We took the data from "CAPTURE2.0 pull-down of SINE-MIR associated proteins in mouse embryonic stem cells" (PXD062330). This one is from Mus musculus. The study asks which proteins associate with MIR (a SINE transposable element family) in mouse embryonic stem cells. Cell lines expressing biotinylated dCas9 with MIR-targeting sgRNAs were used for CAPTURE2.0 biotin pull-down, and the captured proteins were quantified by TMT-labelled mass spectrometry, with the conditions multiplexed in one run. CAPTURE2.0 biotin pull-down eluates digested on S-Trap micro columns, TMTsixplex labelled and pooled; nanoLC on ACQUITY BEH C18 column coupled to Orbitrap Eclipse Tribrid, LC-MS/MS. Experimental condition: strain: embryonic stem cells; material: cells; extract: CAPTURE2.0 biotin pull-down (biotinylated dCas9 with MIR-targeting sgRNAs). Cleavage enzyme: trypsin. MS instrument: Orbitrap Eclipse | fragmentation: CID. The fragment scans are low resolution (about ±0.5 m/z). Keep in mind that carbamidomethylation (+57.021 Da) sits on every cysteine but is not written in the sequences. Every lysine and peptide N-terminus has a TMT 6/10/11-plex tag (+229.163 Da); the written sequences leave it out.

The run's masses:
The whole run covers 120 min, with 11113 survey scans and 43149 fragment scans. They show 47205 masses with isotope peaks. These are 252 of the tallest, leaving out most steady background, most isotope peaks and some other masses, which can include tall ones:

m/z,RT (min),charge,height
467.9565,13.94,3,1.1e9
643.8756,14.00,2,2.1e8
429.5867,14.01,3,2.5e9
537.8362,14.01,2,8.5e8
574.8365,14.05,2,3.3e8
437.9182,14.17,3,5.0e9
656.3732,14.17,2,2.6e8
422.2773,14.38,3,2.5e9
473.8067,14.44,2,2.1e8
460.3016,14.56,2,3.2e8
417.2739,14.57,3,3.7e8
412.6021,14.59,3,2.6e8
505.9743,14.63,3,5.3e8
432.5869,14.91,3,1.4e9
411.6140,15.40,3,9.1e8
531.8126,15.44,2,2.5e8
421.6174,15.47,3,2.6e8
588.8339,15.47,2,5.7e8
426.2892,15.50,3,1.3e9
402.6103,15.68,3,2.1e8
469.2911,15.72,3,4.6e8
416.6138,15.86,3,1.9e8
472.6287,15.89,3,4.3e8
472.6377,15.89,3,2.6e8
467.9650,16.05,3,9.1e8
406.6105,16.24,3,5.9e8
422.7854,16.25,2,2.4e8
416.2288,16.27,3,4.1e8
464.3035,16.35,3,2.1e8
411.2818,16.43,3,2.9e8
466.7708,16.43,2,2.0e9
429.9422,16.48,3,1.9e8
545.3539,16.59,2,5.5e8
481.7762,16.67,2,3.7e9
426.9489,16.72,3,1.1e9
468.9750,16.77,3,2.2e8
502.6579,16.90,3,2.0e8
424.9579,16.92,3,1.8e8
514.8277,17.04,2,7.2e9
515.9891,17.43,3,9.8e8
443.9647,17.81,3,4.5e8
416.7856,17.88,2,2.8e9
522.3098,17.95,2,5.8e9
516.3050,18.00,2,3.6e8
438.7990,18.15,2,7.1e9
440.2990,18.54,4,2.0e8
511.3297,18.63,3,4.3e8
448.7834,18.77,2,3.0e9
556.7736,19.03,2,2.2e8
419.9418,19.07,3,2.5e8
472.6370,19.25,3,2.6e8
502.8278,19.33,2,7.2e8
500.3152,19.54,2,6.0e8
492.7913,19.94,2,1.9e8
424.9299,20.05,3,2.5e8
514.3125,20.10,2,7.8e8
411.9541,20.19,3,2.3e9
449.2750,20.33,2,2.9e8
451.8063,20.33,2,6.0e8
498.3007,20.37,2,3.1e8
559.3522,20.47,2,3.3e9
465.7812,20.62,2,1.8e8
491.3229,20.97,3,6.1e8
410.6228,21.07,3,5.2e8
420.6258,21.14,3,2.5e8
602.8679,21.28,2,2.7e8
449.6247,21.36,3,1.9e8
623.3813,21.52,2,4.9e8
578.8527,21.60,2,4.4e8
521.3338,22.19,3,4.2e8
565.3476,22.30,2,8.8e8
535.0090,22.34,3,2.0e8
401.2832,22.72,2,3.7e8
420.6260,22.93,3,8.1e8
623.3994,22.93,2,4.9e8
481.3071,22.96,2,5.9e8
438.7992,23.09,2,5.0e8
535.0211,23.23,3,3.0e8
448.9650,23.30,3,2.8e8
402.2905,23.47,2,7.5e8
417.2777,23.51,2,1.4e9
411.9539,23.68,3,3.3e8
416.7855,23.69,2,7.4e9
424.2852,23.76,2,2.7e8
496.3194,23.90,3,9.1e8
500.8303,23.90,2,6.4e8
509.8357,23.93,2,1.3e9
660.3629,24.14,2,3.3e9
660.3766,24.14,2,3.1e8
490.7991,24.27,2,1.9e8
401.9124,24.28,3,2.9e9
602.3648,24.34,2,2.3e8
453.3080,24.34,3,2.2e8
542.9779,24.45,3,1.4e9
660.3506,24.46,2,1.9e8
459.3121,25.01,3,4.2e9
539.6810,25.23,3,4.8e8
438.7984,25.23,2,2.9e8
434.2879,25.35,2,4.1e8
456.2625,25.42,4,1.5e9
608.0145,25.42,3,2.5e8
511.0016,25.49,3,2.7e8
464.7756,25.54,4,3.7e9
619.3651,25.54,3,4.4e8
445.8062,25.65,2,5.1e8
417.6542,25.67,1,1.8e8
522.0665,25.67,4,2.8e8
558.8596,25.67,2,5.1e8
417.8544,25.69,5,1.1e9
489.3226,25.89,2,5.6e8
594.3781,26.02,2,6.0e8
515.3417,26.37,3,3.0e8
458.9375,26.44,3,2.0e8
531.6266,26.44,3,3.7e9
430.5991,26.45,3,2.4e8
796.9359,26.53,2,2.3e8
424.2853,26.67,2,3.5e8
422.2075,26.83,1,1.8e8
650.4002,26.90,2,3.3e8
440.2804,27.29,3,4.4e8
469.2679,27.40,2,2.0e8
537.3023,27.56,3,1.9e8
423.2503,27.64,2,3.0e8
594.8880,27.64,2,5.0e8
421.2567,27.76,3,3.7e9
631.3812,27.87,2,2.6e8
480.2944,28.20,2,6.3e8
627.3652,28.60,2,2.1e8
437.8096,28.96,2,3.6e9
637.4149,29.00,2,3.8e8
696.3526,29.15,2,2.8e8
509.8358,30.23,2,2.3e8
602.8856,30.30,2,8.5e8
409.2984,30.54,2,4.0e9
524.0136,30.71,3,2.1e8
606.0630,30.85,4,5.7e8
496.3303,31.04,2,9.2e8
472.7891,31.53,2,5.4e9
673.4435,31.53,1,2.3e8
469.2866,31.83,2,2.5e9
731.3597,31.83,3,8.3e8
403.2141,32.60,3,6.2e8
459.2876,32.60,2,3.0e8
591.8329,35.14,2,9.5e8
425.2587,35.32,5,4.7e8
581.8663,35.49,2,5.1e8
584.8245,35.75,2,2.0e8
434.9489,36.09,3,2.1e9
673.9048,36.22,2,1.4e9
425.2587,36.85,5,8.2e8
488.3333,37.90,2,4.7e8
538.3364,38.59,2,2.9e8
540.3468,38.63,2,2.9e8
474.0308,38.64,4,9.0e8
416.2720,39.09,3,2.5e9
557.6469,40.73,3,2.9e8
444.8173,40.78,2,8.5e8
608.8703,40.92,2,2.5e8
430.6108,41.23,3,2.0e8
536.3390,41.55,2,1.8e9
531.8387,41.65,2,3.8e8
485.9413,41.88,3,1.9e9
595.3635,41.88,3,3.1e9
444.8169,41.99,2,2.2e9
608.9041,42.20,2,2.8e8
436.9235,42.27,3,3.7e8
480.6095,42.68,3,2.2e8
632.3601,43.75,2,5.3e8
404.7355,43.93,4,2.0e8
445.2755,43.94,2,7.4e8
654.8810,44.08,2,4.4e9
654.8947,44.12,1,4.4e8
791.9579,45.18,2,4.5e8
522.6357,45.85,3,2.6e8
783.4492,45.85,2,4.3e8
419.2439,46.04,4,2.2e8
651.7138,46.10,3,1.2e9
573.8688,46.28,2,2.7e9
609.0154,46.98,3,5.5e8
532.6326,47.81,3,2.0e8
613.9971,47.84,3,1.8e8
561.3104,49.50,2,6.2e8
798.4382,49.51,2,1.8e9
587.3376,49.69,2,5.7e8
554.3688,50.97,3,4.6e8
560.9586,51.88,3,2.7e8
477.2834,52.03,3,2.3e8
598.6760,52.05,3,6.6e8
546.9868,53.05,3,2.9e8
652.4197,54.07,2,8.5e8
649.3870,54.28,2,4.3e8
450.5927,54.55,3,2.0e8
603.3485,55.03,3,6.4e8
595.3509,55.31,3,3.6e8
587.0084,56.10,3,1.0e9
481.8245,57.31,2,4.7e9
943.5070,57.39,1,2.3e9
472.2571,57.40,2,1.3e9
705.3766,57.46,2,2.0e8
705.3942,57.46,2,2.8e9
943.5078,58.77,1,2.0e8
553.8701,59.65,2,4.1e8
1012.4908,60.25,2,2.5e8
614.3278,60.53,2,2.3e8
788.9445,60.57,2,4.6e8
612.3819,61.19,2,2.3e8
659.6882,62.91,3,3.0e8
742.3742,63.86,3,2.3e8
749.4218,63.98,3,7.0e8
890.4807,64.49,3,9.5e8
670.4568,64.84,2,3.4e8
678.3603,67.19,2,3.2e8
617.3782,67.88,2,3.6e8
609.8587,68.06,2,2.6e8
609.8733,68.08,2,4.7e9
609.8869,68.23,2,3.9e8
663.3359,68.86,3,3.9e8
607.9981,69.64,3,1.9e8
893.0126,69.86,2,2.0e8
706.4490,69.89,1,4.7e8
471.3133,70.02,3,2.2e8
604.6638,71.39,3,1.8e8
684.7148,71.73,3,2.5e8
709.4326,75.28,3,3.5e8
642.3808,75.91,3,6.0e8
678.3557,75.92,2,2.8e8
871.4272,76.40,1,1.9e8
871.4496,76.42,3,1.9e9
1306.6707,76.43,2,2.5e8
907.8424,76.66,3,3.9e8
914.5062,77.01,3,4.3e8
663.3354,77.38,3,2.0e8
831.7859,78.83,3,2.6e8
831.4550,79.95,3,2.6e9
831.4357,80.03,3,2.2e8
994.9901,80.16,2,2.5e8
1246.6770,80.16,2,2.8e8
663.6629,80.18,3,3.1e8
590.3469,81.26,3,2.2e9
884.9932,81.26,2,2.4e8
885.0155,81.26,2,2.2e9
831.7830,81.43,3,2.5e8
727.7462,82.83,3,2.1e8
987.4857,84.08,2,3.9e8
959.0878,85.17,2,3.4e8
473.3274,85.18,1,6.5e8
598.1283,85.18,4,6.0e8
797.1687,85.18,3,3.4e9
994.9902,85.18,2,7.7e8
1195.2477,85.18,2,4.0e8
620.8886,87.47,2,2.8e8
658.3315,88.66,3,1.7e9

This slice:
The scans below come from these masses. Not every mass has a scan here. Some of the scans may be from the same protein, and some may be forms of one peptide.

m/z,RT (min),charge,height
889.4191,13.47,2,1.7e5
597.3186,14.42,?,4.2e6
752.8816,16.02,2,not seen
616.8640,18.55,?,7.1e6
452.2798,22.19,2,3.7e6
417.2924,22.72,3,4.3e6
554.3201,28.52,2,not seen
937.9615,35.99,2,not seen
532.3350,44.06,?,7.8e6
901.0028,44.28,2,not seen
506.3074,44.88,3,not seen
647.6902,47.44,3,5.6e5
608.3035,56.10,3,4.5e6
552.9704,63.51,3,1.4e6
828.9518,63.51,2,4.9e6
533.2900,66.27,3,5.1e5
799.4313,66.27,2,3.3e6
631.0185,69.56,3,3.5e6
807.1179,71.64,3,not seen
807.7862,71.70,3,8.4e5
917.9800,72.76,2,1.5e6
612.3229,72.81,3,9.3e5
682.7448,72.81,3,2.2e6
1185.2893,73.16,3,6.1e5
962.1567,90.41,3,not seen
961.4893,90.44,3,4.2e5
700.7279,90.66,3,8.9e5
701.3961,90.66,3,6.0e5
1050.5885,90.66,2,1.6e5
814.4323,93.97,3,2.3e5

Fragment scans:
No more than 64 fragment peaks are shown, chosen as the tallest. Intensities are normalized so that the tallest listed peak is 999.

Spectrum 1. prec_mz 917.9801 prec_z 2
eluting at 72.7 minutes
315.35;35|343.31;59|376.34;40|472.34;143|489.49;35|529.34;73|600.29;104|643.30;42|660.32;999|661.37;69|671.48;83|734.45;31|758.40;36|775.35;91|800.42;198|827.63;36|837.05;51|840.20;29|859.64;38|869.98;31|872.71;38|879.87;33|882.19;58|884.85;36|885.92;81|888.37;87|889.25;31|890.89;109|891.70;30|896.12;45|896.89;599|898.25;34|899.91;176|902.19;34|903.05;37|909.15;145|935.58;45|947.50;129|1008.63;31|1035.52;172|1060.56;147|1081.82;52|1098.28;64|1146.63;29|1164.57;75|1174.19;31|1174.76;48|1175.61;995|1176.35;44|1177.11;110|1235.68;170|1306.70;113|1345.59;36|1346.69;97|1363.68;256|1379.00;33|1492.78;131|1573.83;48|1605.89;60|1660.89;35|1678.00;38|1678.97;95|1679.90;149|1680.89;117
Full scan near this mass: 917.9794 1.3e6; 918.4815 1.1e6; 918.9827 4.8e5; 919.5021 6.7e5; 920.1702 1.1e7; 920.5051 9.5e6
Top candidate: LEQAEFIDMGPLSR
Reliability: 99%
Fragment assignments: 315.35 a1, 343.31 b1, 472.34 b2 or y4, 529.34 y5, 600.29 b3, 660.32 y6, 661.37 y6 isotope, 671.48 b4, 758.40 y7-NH3, 775.35 y7, 800.42 b5, 888.37 y8, 889.25 y8 isotope, 909.15 parent-H2O++, 947.50 b6, 1035.52 y9, 1060.56 b7, 1146.63 y10-H2O, 1164.57 y10, 1175.61 b8, 1235.68 y11, 1306.70 b9, 1346.69 b10-NH3 or y12-NH3, 1363.68 y12 or b10, 1492.78 y13, 1573.83 b12, 1660.89 b13

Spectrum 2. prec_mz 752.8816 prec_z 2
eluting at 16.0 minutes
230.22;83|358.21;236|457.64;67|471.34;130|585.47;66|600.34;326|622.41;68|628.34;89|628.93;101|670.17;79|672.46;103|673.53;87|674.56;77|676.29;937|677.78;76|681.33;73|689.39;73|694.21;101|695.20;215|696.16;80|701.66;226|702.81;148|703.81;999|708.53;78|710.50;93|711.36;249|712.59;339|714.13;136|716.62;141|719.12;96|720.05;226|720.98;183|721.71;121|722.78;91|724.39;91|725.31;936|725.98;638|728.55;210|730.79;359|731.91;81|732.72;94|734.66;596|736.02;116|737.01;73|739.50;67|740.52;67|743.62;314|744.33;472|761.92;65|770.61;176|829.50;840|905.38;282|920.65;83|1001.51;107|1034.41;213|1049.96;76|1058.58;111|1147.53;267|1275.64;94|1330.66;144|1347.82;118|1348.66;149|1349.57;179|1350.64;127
Top candidate: QLEGGDTQGTNR
Reliability: 99%
Fragment assignments: 358.21 b1, 471.34 b2, 600.34 b3, 676.29 y6, 744.33 parent-H2O++, 829.50 b6, 905.38 y9, 1034.41 y10, 1058.58 b8, 1147.53 y11, 1330.66 b11

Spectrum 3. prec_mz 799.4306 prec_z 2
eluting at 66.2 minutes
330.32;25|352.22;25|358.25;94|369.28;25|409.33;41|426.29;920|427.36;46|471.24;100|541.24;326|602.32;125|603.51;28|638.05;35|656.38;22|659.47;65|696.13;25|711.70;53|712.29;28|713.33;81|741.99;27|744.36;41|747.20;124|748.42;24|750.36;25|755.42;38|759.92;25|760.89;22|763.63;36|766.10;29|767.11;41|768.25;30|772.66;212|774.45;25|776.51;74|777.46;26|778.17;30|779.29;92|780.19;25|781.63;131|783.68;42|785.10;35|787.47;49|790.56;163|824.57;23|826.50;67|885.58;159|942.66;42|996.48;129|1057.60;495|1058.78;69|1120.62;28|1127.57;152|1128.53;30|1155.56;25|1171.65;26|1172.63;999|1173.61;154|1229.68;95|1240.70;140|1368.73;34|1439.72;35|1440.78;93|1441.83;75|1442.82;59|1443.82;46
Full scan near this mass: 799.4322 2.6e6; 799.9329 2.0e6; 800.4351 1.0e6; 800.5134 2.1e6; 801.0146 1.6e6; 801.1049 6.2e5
Top candidate: QLMGLLGDDGPPR
Reliability: 99%
Fragment assignments: 330.32 a1, 352.22 y3-NH3, 358.25 b1, 369.28 y3, 409.33 y4-NH3, 426.29 y4, 427.36 y4 isotope, 471.24 b2, 541.24 y5, 602.32 b3, 603.51 b3 isotope, 656.38 y6, 659.47 b4, 713.33 y7, 755.42 b5-NH3, 772.66 b5, 790.56 parent-H2O++, 826.50 y8, 885.58 b6, 942.66 b7, 996.48 y10, 1057.60 b8, 1058.78 b8 isotope, 1127.57 y11, 1128.53 y11 isotope, 1155.56 b9-NH3, 1172.63 b9, 1173.61 b9 isotope, 1229.68 b10, 1240.70 y12

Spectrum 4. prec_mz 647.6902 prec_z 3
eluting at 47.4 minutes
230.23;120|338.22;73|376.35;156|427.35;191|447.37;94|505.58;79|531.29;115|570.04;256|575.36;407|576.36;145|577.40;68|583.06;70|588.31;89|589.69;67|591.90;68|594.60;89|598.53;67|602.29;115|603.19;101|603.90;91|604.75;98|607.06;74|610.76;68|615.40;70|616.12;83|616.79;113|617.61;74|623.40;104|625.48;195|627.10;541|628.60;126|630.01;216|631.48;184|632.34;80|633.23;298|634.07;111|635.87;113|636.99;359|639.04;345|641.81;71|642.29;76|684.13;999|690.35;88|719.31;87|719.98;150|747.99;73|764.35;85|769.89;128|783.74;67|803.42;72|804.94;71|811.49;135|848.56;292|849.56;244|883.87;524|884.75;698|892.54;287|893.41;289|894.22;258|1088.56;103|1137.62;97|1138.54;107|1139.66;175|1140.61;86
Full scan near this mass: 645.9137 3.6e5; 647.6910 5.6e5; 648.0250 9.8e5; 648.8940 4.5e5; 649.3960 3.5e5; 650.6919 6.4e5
Top candidate: LQRPEGVEIDATLDR
Reliability: 98%
Fragment assignments: 427.35 b5++, 505.58 b7++, 570.04 b8++, 575.36 y5, 576.36 y5 isotope, 641.81 parent-H2O+++, 684.13 b10++, 690.35 y6, 719.31 b11++, 769.89 b12++, 803.42 y7, 883.87 b14++, 892.54 b6-H2O, 893.41 b6-NH3, 1088.56 y10, 1138.54 b8

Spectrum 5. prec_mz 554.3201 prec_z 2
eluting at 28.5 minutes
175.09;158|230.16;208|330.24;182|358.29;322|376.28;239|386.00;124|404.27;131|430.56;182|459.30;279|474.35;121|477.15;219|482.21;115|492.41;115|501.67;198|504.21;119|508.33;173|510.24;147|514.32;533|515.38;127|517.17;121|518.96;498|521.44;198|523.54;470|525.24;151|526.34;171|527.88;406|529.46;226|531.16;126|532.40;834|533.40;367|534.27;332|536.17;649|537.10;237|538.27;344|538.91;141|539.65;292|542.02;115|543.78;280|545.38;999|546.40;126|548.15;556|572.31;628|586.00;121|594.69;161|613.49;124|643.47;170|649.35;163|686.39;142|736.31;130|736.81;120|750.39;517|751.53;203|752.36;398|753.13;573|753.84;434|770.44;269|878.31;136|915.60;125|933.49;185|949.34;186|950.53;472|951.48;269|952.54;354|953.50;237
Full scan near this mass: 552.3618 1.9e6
Top candidate: QTLPTYR
Reliability: 95%
Fragment assignments: 175.09 y1, 330.24 a1, 358.29 b1, 459.30 b2, 536.17 y4, 537.10 y4 isotope, 545.38 parent-H2O++, 572.31 b3, 649.35 y5, 750.39 y6, 751.53 y6 isotope, 770.44 b5, 933.49 b6

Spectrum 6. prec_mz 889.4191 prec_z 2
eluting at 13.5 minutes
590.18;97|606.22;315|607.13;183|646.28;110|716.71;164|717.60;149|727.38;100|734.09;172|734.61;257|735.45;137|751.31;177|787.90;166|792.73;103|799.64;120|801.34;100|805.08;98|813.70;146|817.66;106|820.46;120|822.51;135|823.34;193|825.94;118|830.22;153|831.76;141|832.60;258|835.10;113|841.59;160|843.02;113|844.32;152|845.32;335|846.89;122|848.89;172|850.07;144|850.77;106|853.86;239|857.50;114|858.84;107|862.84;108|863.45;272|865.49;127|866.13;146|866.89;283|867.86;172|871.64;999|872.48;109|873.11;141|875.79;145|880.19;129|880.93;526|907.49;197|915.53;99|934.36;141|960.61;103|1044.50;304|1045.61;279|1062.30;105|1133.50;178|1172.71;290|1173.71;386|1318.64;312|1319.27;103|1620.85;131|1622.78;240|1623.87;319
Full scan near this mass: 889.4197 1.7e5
Top candidate: TEGQAQAEQPSCSR
Reliability: 99%
Fragment assignments: 606.22 y5, 844.32 b6, 863.45 y7, 915.53 b7, 934.36 y8, 1044.50 b8, 1062.30 y9, 1133.50 y10, 1172.71 b9, 1318.64 y12

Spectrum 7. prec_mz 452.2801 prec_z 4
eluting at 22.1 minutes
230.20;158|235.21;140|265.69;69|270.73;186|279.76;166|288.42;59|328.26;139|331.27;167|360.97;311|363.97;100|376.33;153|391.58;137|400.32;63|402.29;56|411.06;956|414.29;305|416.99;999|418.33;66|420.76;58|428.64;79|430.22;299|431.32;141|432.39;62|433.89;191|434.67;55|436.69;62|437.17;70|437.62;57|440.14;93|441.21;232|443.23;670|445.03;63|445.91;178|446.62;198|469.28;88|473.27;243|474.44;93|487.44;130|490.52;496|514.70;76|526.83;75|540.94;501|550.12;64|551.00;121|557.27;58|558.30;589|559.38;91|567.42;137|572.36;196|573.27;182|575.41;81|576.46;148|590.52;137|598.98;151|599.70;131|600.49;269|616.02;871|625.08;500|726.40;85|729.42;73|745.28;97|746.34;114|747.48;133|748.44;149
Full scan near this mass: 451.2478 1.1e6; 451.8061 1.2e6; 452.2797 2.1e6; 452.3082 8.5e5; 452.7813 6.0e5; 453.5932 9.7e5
Top candidate: no confident match

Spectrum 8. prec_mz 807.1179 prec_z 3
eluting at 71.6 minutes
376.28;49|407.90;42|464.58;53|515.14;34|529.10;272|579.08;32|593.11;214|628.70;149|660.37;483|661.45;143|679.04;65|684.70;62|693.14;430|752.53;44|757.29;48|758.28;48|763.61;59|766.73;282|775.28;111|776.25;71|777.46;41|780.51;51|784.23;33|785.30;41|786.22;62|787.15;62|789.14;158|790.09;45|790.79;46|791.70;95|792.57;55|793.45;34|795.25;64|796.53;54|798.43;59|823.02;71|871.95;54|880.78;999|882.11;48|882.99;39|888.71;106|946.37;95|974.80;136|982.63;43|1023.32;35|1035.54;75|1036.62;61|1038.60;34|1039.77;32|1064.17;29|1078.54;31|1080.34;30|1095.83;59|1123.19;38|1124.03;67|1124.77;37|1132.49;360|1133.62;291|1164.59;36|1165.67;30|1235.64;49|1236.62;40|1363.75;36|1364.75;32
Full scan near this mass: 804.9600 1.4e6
Compared with scan 1, this peptide measures about 584.39 Da heavier. The peaks in common include scan 1's y6, y7, y8, y9, y10 and y11.
Top candidate: NIKLEQAEFIDMGPLSR
Reliability: 99%
Fragment assignments: 529.10 b5++ or y5, 593.11 b6++, 628.70 b7++, 660.37 y6, 661.45 y6 isotope, 693.14 b8++, 766.73 b9++, 775.28 y7, 776.25 y7 isotope, 796.53 b3-H2O, 823.02 b10++, 880.78 b11++, 888.71 y8, 946.37 b12++, 974.80 b13++, 1023.32 b14++, 1035.54 y9, 1036.62 y9 isotope, 1123.19 b16++, 1164.59 y10, 1165.67 y10 isotope, 1235.64 y11, 1236.62 y11 isotope, 1363.75 y12, 1364.75 y12 isotope

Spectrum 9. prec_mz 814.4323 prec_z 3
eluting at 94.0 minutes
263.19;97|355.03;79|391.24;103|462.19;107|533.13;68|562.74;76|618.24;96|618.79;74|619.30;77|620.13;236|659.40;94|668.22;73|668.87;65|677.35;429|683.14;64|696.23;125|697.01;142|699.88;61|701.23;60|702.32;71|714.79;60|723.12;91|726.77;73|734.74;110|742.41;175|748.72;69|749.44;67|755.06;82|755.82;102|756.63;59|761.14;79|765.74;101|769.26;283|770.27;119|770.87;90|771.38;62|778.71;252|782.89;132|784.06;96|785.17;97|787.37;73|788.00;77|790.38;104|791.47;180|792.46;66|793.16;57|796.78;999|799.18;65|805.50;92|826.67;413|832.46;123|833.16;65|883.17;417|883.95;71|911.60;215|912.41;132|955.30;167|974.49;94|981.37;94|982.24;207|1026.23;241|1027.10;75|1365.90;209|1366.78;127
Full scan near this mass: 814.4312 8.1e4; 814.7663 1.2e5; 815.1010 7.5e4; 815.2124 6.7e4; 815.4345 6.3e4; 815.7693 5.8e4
Top candidate: GSFDQTVSLAVGFILGSAASER
Reliability: 90%
Fragment assignments: 391.24 y3, 462.19 y4, 533.13 y5, 618.24 b4-H2O or b10++, 677.35 y7, 696.23 b12++ or y14++, 790.38 y8, 826.67 b14++, 883.17 b15++, 911.60 b16++, 955.30 b17++, 1026.23 b19++

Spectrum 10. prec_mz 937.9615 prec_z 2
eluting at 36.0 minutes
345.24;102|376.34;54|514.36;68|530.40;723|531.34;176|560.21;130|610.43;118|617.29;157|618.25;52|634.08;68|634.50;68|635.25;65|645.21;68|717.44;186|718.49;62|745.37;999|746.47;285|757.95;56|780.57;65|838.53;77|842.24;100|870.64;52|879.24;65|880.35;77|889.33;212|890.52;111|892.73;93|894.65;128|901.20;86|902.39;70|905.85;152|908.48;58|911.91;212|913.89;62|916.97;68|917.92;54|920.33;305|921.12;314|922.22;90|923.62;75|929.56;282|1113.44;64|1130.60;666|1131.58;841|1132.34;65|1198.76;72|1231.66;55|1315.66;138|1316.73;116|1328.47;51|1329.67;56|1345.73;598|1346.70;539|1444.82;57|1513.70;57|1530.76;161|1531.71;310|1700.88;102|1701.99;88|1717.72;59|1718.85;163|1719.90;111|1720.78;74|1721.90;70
Top candidate: DSQGQPSGPFDNQIR
Reliability: 99%
Fragment assignments: 345.24 b1, 530.40 y4, 531.34 y4 isotope, 560.21 b3, 617.29 b4, 618.25 b4 isotope, 645.21 y5, 717.44 a5, 745.37 b5, 746.47 b5 isotope, 842.24 b6, 889.33 y7, 890.52 y7 isotope, 1113.44 y10-NH3, 1130.60 y10, 1315.66 y12, 1316.73 y12 isotope, 1328.47 b11-NH3, 1345.73 b11, 1346.70 b11 isotope, 1513.70 y14-NH3, 1530.76 y14, 1700.88 b14, 1701.99 b14 isotope

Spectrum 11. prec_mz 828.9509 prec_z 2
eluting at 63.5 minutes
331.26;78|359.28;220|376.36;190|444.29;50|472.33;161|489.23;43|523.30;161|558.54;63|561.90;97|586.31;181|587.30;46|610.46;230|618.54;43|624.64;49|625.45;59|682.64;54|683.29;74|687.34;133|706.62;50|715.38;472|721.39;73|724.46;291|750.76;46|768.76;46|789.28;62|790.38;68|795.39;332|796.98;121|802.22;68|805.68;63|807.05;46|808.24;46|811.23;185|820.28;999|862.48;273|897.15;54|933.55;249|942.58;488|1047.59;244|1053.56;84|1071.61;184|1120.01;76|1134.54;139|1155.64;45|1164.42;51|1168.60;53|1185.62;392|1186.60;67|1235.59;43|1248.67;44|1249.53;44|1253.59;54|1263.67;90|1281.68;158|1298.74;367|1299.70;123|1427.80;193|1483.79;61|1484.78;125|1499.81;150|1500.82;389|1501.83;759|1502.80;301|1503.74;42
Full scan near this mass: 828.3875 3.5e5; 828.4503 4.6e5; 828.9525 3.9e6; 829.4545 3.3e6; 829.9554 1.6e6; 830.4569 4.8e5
Top candidate: ELNEFANSFK
Reliability: 99%
Fragment assignments: 331.26 a1, 359.28 b1, 376.36 y1, 444.29 a2, 472.33 b2, 523.30 y2, 586.31 b3, 587.30 b3 isotope, 610.46 y3, 687.34 a4, 715.38 b4, 724.46 y4, 795.39 y5, 820.28 parent-H2O++, 862.48 b5, 933.55 b6, 942.58 y6, 1047.59 b7, 1053.56 y7-H2O, 1071.61 y7, 1134.54 b8, 1168.60 y8-NH3, 1185.62 y8, 1186.60 y8 isotope, 1253.59 a9, 1263.67 b9-H2O, 1281.68 b9, 1298.74 y9, 1299.70 y9 isotope

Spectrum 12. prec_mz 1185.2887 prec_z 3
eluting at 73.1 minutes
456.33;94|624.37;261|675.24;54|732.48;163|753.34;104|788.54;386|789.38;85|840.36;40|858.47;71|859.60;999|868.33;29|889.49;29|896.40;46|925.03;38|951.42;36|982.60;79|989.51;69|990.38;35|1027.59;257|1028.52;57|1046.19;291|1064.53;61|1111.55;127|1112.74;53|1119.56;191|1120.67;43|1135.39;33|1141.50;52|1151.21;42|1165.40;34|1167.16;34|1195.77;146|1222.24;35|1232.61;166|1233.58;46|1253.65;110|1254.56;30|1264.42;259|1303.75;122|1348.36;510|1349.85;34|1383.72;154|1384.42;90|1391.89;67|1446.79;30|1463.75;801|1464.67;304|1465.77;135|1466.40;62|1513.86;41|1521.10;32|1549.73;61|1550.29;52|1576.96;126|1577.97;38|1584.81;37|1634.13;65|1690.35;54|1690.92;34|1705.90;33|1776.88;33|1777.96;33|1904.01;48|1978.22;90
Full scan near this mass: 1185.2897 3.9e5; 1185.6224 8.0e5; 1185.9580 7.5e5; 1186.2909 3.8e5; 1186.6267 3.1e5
Top candidate: SSLSALAPAPAPVEQEAELPLAAENDEPAPALR
Reliability: 99%
Fragment assignments: 456.33 y4, 624.37 y6, 732.48 y14++, 753.34 y7, 788.54 b6, 789.38 b6 isotope, 859.60 b7, 925.03 b17++, 982.60 y9, 989.51 b18++, 1027.59 b9, 1028.52 b9 isotope, 1046.19 b19++, 1111.55 y10, 1112.74 y10 isotope, 1151.21 b21++, 1195.77 b11, 1222.24 b23++, 1253.65 y12, 1254.56 y12 isotope, 1264.42 y24++, 1348.36 y26++, 1383.72 y27++, 1391.89 b13, 1446.79 y14-NH3, 1463.75 y14, 1464.67 y14 isotope, 1549.73 b29++, 1576.96 y15, 1577.97 y15 isotope, 1690.35 b32++, 1705.90 y16, 1776.88 y17, 1978.22 b18

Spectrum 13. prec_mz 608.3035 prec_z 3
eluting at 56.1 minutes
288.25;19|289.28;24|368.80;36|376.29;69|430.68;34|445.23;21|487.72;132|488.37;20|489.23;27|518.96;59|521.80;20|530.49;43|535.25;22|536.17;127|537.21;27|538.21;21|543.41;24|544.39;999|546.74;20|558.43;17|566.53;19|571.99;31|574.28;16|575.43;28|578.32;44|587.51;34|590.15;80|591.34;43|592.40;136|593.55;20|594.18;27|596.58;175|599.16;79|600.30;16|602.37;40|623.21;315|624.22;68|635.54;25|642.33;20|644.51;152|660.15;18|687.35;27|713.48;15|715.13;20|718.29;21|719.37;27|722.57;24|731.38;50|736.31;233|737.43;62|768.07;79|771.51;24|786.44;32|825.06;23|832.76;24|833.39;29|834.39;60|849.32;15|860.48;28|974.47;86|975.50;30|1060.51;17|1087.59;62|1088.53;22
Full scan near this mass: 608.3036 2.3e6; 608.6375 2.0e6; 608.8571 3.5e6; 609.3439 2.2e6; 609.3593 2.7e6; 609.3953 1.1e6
Top candidate: CVLEENLLSCSNR
Reliability: 99%
Fragment assignments: 289.28 y2, 368.80 y6++, 376.29 y3, 487.72 b6++, 489.23 b2, 536.17 y4, 537.21 y4 isotope, 544.39 b7++, 546.74 y9++, 602.37 b3, 623.21 y5, 624.22 y5 isotope, 644.51 b9++, 718.29 y6-H2O, 731.38 b4, 736.31 y6, 737.43 y6 isotope, 860.48 b5, 974.47 b6, 975.50 b6 isotope, 1087.59 b7, 1088.53 b7 isotope

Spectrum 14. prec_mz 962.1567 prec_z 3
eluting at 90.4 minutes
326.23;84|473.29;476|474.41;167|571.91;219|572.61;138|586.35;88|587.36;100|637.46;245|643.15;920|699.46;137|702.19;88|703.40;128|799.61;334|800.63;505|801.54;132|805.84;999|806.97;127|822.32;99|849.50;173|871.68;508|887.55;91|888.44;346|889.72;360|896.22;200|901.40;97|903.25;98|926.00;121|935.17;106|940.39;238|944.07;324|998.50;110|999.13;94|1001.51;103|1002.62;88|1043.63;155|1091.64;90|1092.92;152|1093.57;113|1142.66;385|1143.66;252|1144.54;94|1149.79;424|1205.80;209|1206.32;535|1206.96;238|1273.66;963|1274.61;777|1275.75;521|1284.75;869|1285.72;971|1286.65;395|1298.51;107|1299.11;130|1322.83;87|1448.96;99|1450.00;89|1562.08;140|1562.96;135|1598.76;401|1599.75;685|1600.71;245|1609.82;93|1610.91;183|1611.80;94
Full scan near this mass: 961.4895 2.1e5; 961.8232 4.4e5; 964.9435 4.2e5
Top candidate: WPTGNDLEMPDIPWLSVDEGILR with an M+2 precursor
Reliability: 85%
Could also be: WPTGN[Deamidated]DLEMPDIPWLSVDEGILR with an M+1 precursor - 5%
Deamidation and a 13C precursor both add about 1 Da.
Fragment assignments for the leading candidate: 571.91 b8++, 586.35 a3, 587.36 y5, 637.46 b9++, 643.15 y11++, 699.46 y12++, 805.84 y14++, 888.44 y8, 998.50 b15++, 1001.51 y9, 1142.66 b8, 1143.66 b8 isotope, 1273.66 b9, 1274.61 b9 isotope, 1284.75 y11, 1298.51 b21++, 1598.76 b12, 1609.82 y14

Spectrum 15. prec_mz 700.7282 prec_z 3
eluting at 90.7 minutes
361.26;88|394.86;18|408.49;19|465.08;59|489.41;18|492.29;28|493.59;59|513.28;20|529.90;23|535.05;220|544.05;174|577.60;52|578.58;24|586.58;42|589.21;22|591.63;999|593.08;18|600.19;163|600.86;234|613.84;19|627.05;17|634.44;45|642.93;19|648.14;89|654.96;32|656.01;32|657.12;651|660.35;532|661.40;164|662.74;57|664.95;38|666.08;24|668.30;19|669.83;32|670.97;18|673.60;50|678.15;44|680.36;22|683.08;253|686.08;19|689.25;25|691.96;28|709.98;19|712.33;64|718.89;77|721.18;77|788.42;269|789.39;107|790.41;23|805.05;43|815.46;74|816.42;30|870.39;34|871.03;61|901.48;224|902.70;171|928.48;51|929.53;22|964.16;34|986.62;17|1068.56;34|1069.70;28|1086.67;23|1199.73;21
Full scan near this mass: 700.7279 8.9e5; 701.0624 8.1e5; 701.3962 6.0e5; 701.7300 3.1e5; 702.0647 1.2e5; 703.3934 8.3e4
Top candidate: ETELLLGTLLQPAMWR
Reliability: 99%
Fragment assignments: 361.26 y2, 492.29 y3, 535.05 b8-H2O++, 544.05 b8++, 591.63 b9-H2O++, 600.19 b9++, 648.14 b10-H2O++, 657.12 b10++, 660.35 y5, 661.40 y5 isotope, 788.42 y6, 789.39 y6 isotope, 805.05 b13++, 815.46 b5, 816.42 b5 isotope, 901.48 y7, 928.48 b6, 929.53 b6 isotope, 1086.67 b8, 1199.73 b9

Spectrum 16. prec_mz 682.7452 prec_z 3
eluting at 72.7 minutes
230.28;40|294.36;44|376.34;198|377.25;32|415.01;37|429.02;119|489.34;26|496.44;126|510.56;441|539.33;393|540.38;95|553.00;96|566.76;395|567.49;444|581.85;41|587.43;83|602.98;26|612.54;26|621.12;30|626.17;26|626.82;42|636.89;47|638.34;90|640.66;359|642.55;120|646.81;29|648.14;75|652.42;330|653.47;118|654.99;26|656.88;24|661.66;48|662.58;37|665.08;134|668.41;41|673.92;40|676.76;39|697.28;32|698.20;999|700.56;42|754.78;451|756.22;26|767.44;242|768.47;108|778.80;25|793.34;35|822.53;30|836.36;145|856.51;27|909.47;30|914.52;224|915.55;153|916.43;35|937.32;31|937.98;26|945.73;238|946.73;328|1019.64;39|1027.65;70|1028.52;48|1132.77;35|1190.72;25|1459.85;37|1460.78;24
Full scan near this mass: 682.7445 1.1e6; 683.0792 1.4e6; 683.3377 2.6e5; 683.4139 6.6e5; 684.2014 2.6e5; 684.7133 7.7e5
Top candidate: KPTAYLFDLYK
Reliability: 99%
Fragment assignments: 294.36 b1++, 376.34 y1, 377.25 y1 isotope, 429.02 b4++, 510.56 b5++, 539.33 y2, 540.38 y2 isotope, 566.76 b6++, 587.43 b1, 640.66 b7++, 652.42 y3, 653.47 y3 isotope, 676.76 parent-H2O+++, 698.20 b8++, 754.78 b9++, 767.44 y4, 836.36 b10++, 856.51 b4, 914.52 y5, 915.55 y5 isotope, 1019.64 b5, 1027.65 y6, 1028.52 y6 isotope, 1132.77 b6, 1190.72 y7, 1459.85 y10, 1460.78 y10 isotope

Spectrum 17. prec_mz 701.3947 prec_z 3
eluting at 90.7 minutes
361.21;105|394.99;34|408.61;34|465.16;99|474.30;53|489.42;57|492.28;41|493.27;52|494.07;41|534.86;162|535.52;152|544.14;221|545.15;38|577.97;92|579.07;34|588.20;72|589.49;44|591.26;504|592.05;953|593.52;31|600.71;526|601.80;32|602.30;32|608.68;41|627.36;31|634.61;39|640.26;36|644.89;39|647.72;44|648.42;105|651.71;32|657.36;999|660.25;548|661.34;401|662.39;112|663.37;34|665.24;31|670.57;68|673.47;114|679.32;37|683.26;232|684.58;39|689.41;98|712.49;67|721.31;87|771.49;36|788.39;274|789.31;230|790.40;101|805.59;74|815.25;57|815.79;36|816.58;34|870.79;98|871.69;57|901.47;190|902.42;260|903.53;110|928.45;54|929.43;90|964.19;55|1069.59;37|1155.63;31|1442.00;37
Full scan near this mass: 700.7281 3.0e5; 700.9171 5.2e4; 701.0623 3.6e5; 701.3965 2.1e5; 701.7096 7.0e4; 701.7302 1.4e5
Top candidate: ETELLLGTLLQPAMWR with an M+2 precursor
Reliability: 50%
Could also be: ETELLLGTLLQ[Deamidated]PAMWR with an M+1 precursor - 35%
Deamidation and a 13C precursor both add about 1 Da.
Fragment assignments for the leading candidate: 361.21 y2, 474.30 y3-H2O, 492.28 y3, 534.86 b8-H2O++, 544.14 b8++, 577.97 y10-H2O++, 589.49 b3, 591.26 b9-H2O++, 600.71 b9++, 657.36 b10++, 660.25 y5, 721.31 b11++, 788.39 y6, 870.79 b14++, 901.47 y7, 928.45 b6, 1155.63 y10-NH3

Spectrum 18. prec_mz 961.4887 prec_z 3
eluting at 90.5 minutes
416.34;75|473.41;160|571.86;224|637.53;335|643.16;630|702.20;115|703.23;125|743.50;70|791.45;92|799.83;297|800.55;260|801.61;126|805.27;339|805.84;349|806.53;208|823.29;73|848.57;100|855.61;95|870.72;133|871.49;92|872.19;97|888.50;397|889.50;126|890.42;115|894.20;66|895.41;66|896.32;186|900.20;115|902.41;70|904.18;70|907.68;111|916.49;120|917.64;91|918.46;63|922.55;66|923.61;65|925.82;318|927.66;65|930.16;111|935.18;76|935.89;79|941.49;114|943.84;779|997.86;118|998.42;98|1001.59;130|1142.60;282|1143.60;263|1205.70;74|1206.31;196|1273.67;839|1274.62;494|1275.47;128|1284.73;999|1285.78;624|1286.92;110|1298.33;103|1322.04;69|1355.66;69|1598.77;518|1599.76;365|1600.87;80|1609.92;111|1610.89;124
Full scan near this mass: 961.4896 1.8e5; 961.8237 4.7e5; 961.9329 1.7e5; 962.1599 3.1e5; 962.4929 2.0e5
Top candidate: WPTGNDLEMPDIPWLSVDEGILR
Reliability: 90%
Fragment assignments: 416.34 b1, 571.86 b8++, 637.53 b9++, 643.16 y11++, 743.50 b11++, 799.83 b12++, 805.84 y14++, 848.57 b13++, 888.50 y8, 889.50 y8 isotope, 941.49 b14++, 997.86 b15++, 1001.59 y9, 1142.60 b8, 1273.67 b9, 1274.62 b9 isotope, 1284.73 y11, 1285.78 y11 isotope, 1298.33 b21++, 1598.77 b12, 1599.76 b12 isotope, 1609.92 y14, 1610.89 y14 isotope

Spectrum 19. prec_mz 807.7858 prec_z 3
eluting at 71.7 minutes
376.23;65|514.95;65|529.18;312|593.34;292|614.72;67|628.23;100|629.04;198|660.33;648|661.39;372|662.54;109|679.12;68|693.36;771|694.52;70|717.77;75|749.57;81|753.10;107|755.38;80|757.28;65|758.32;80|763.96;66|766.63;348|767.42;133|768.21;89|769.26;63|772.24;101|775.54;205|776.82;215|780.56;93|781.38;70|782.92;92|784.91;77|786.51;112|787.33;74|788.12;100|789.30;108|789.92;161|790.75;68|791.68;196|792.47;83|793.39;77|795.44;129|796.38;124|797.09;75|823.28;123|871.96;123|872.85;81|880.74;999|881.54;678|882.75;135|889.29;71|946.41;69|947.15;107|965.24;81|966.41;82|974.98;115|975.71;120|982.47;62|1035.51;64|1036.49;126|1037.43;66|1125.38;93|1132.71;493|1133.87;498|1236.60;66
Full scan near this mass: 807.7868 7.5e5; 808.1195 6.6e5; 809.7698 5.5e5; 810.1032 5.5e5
Top candidate: NIKLEQAEFIDMGPLSR with an M+2 precursor
Reliability: 65%
Could also be: N[Deamidated]IKLEQAEFIDMGPLSR with an M+1 precursor - 25%; NIKLEQ[Deamidated]AEFIDMGPLSR with an M+1 precursor - 5%
Deamidation and a 13C precursor both add about 1 Da.
Fragment assignments for the leading candidate: 529.18 y5, 660.33 y6, 693.36 b8++, 758.32 y7-NH3, 766.63 b9++, 775.54 y7, 786.51 a3, 823.28 b10++, 880.74 b11++, 974.98 b13++, 1035.51 y9

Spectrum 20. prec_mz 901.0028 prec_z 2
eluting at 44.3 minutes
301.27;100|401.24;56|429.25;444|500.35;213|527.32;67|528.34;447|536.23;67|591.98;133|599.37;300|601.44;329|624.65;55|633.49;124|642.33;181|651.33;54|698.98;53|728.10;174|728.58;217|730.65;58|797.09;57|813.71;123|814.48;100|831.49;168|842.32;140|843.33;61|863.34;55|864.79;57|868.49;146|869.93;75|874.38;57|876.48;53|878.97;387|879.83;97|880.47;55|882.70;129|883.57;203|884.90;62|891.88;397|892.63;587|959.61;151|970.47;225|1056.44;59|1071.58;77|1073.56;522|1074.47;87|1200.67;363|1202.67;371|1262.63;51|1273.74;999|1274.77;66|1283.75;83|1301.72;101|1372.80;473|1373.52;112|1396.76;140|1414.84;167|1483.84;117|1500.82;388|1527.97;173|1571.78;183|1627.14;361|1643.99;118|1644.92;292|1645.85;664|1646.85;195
Top candidate: AQVAENQTETLIVR
Reliability: 99%
Fragment assignments: 301.27 b1, 401.24 a2, 429.25 b2, 500.35 y4 or a3, 528.34 b3, 599.37 b4, 601.44 y5, 728.58 b5, 730.65 y6, 831.49 y7, 891.88 parent-H2O++, 959.61 y8, 970.47 b7, 1071.58 b8, 1073.56 y9, 1074.47 y9 isotope, 1200.67 b9, 1202.67 y10, 1273.74 y11, 1274.77 y11 isotope, 1283.75 b10-H2O, 1301.72 b10, 1372.80 y12, 1396.76 b11-H2O, 1414.84 b11, 1483.84 y13-NH3, 1500.82 y13, 1527.97 b12

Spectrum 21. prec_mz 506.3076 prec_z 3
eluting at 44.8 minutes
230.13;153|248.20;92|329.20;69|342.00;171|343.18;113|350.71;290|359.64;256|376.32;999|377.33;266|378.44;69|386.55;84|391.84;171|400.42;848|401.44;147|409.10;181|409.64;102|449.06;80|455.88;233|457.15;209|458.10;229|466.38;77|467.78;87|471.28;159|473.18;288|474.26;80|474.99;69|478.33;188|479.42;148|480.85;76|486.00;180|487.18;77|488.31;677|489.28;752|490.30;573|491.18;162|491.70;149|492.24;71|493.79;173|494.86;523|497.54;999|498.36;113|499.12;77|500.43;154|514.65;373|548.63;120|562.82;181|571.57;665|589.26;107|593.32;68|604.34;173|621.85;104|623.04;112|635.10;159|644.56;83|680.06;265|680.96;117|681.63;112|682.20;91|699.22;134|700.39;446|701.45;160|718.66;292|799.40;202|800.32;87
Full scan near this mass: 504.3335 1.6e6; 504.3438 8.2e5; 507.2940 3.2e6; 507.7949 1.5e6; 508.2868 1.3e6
Top candidate: LQTQVNDLK
Reliability: 99%
Fragment assignments: 350.71 b4++ or y4-H2O++, 359.64 y4++, 376.32 y1, 377.33 y1 isotope, 400.42 b5++, 457.15 b6++, 471.28 b2 or y2-H2O, 473.18 y6++, 489.28 y2, 500.43 parent-H2O+++, 514.65 b7++, 571.57 b8++, 604.34 y3, 700.39 b4, 701.45 b4 isotope, 799.40 b5, 800.32 b5 isotope

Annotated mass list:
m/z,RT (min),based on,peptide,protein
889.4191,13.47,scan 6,TEGQAQAEQPSCSR,Rbmx2
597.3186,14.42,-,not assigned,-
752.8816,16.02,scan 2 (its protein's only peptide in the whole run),QLEGGDTQGTNR,Setd1a (rests on one peptide)
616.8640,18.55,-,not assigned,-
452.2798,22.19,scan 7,not assigned,-
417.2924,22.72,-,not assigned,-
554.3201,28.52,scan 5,QTLPTYR,Utf1
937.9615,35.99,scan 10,DSQGQPSGPFDNQIR,Utf1
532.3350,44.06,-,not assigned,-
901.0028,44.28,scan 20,AQVAENQTETLIVR,Friend virus susceptibility 1 (Q3UT63)
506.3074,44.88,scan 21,LQTQVNDLK,Friend virus susceptibility 1 (Q3UT63)
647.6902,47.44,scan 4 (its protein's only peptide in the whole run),LQRPEGVEIDATLDR,Pinx1 (rests on one peptide)
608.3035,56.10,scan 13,CVLEENLLSCSNR,Friend virus susceptibility 1 (Q3UT63)
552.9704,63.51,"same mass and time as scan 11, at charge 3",ELNEFANSFK,Friend virus susceptibility 1 (Q3UT63)
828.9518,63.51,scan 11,ELNEFANSFK,Friend virus susceptibility 1 (Q3UT63)
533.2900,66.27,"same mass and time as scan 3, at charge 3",QLMGLLGDDGPPR,Utf1
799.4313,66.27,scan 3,QLMGLLGDDGPPR,Utf1
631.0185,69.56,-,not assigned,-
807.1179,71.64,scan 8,NIKLEQAEFIDMGPLSR,Friend virus susceptibility 1 (Q3UT63)
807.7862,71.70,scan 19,NIKLEQAEFIDMGPLSR with an M+2 precursor (uncertain),Friend virus susceptibility 1 (Q3UT63)
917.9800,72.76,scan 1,LEQAEFIDMGPLSR,Friend virus susceptibility 1 (Q3UT63)
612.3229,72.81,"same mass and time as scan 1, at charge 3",LEQAEFIDMGPLSR,Friend virus susceptibility 1 (Q3UT63)
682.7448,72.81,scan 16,KPTAYLFDLYK,Friend virus susceptibility 1 (Q3UT63)
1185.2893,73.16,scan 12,SSLSALAPAPAPVEQEAELPLAAENDEPAPALR,Utf1
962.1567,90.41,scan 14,WPTGNDLEMPDIPWLSVDEGILR with an M+2 precursor,Friend virus susceptibility 1 (Q3UT63)
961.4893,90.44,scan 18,WPTGNDLEMPDIPWLSVDEGILR,Friend virus susceptibility 1 (Q3UT63)
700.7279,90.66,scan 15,ETELLLGTLLQPAMWR,Utf1
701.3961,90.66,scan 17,ETELLLGTLLQPAMWR with an M+2 precursor (uncertain),Utf1
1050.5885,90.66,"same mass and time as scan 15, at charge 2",ETELLLGTLLQPAMWR,Utf1
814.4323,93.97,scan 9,GSFDQTVSLAVGFILGSAASER,Utf1

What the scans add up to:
- Scans 1, 8, 11, 13, 14, 16, 18, 19, 20 and 21: 8 peptides of Friend virus susceptibility 1 (Q3UT63). These scans cover residues 102-110, 114-140, 262-271, 292-308, 338-360 and 508-518 of its 537 residues.
- Scans 3, 5, 9, 10, 12, 15 and 17: 6 peptides of Undifferentiated embryonic cell transcription factor 1 (Utf1, Q6J1H4). These scans cover residues 67-82, 90-96, 127-154, 171-203 and 310-331 of its 339 residues.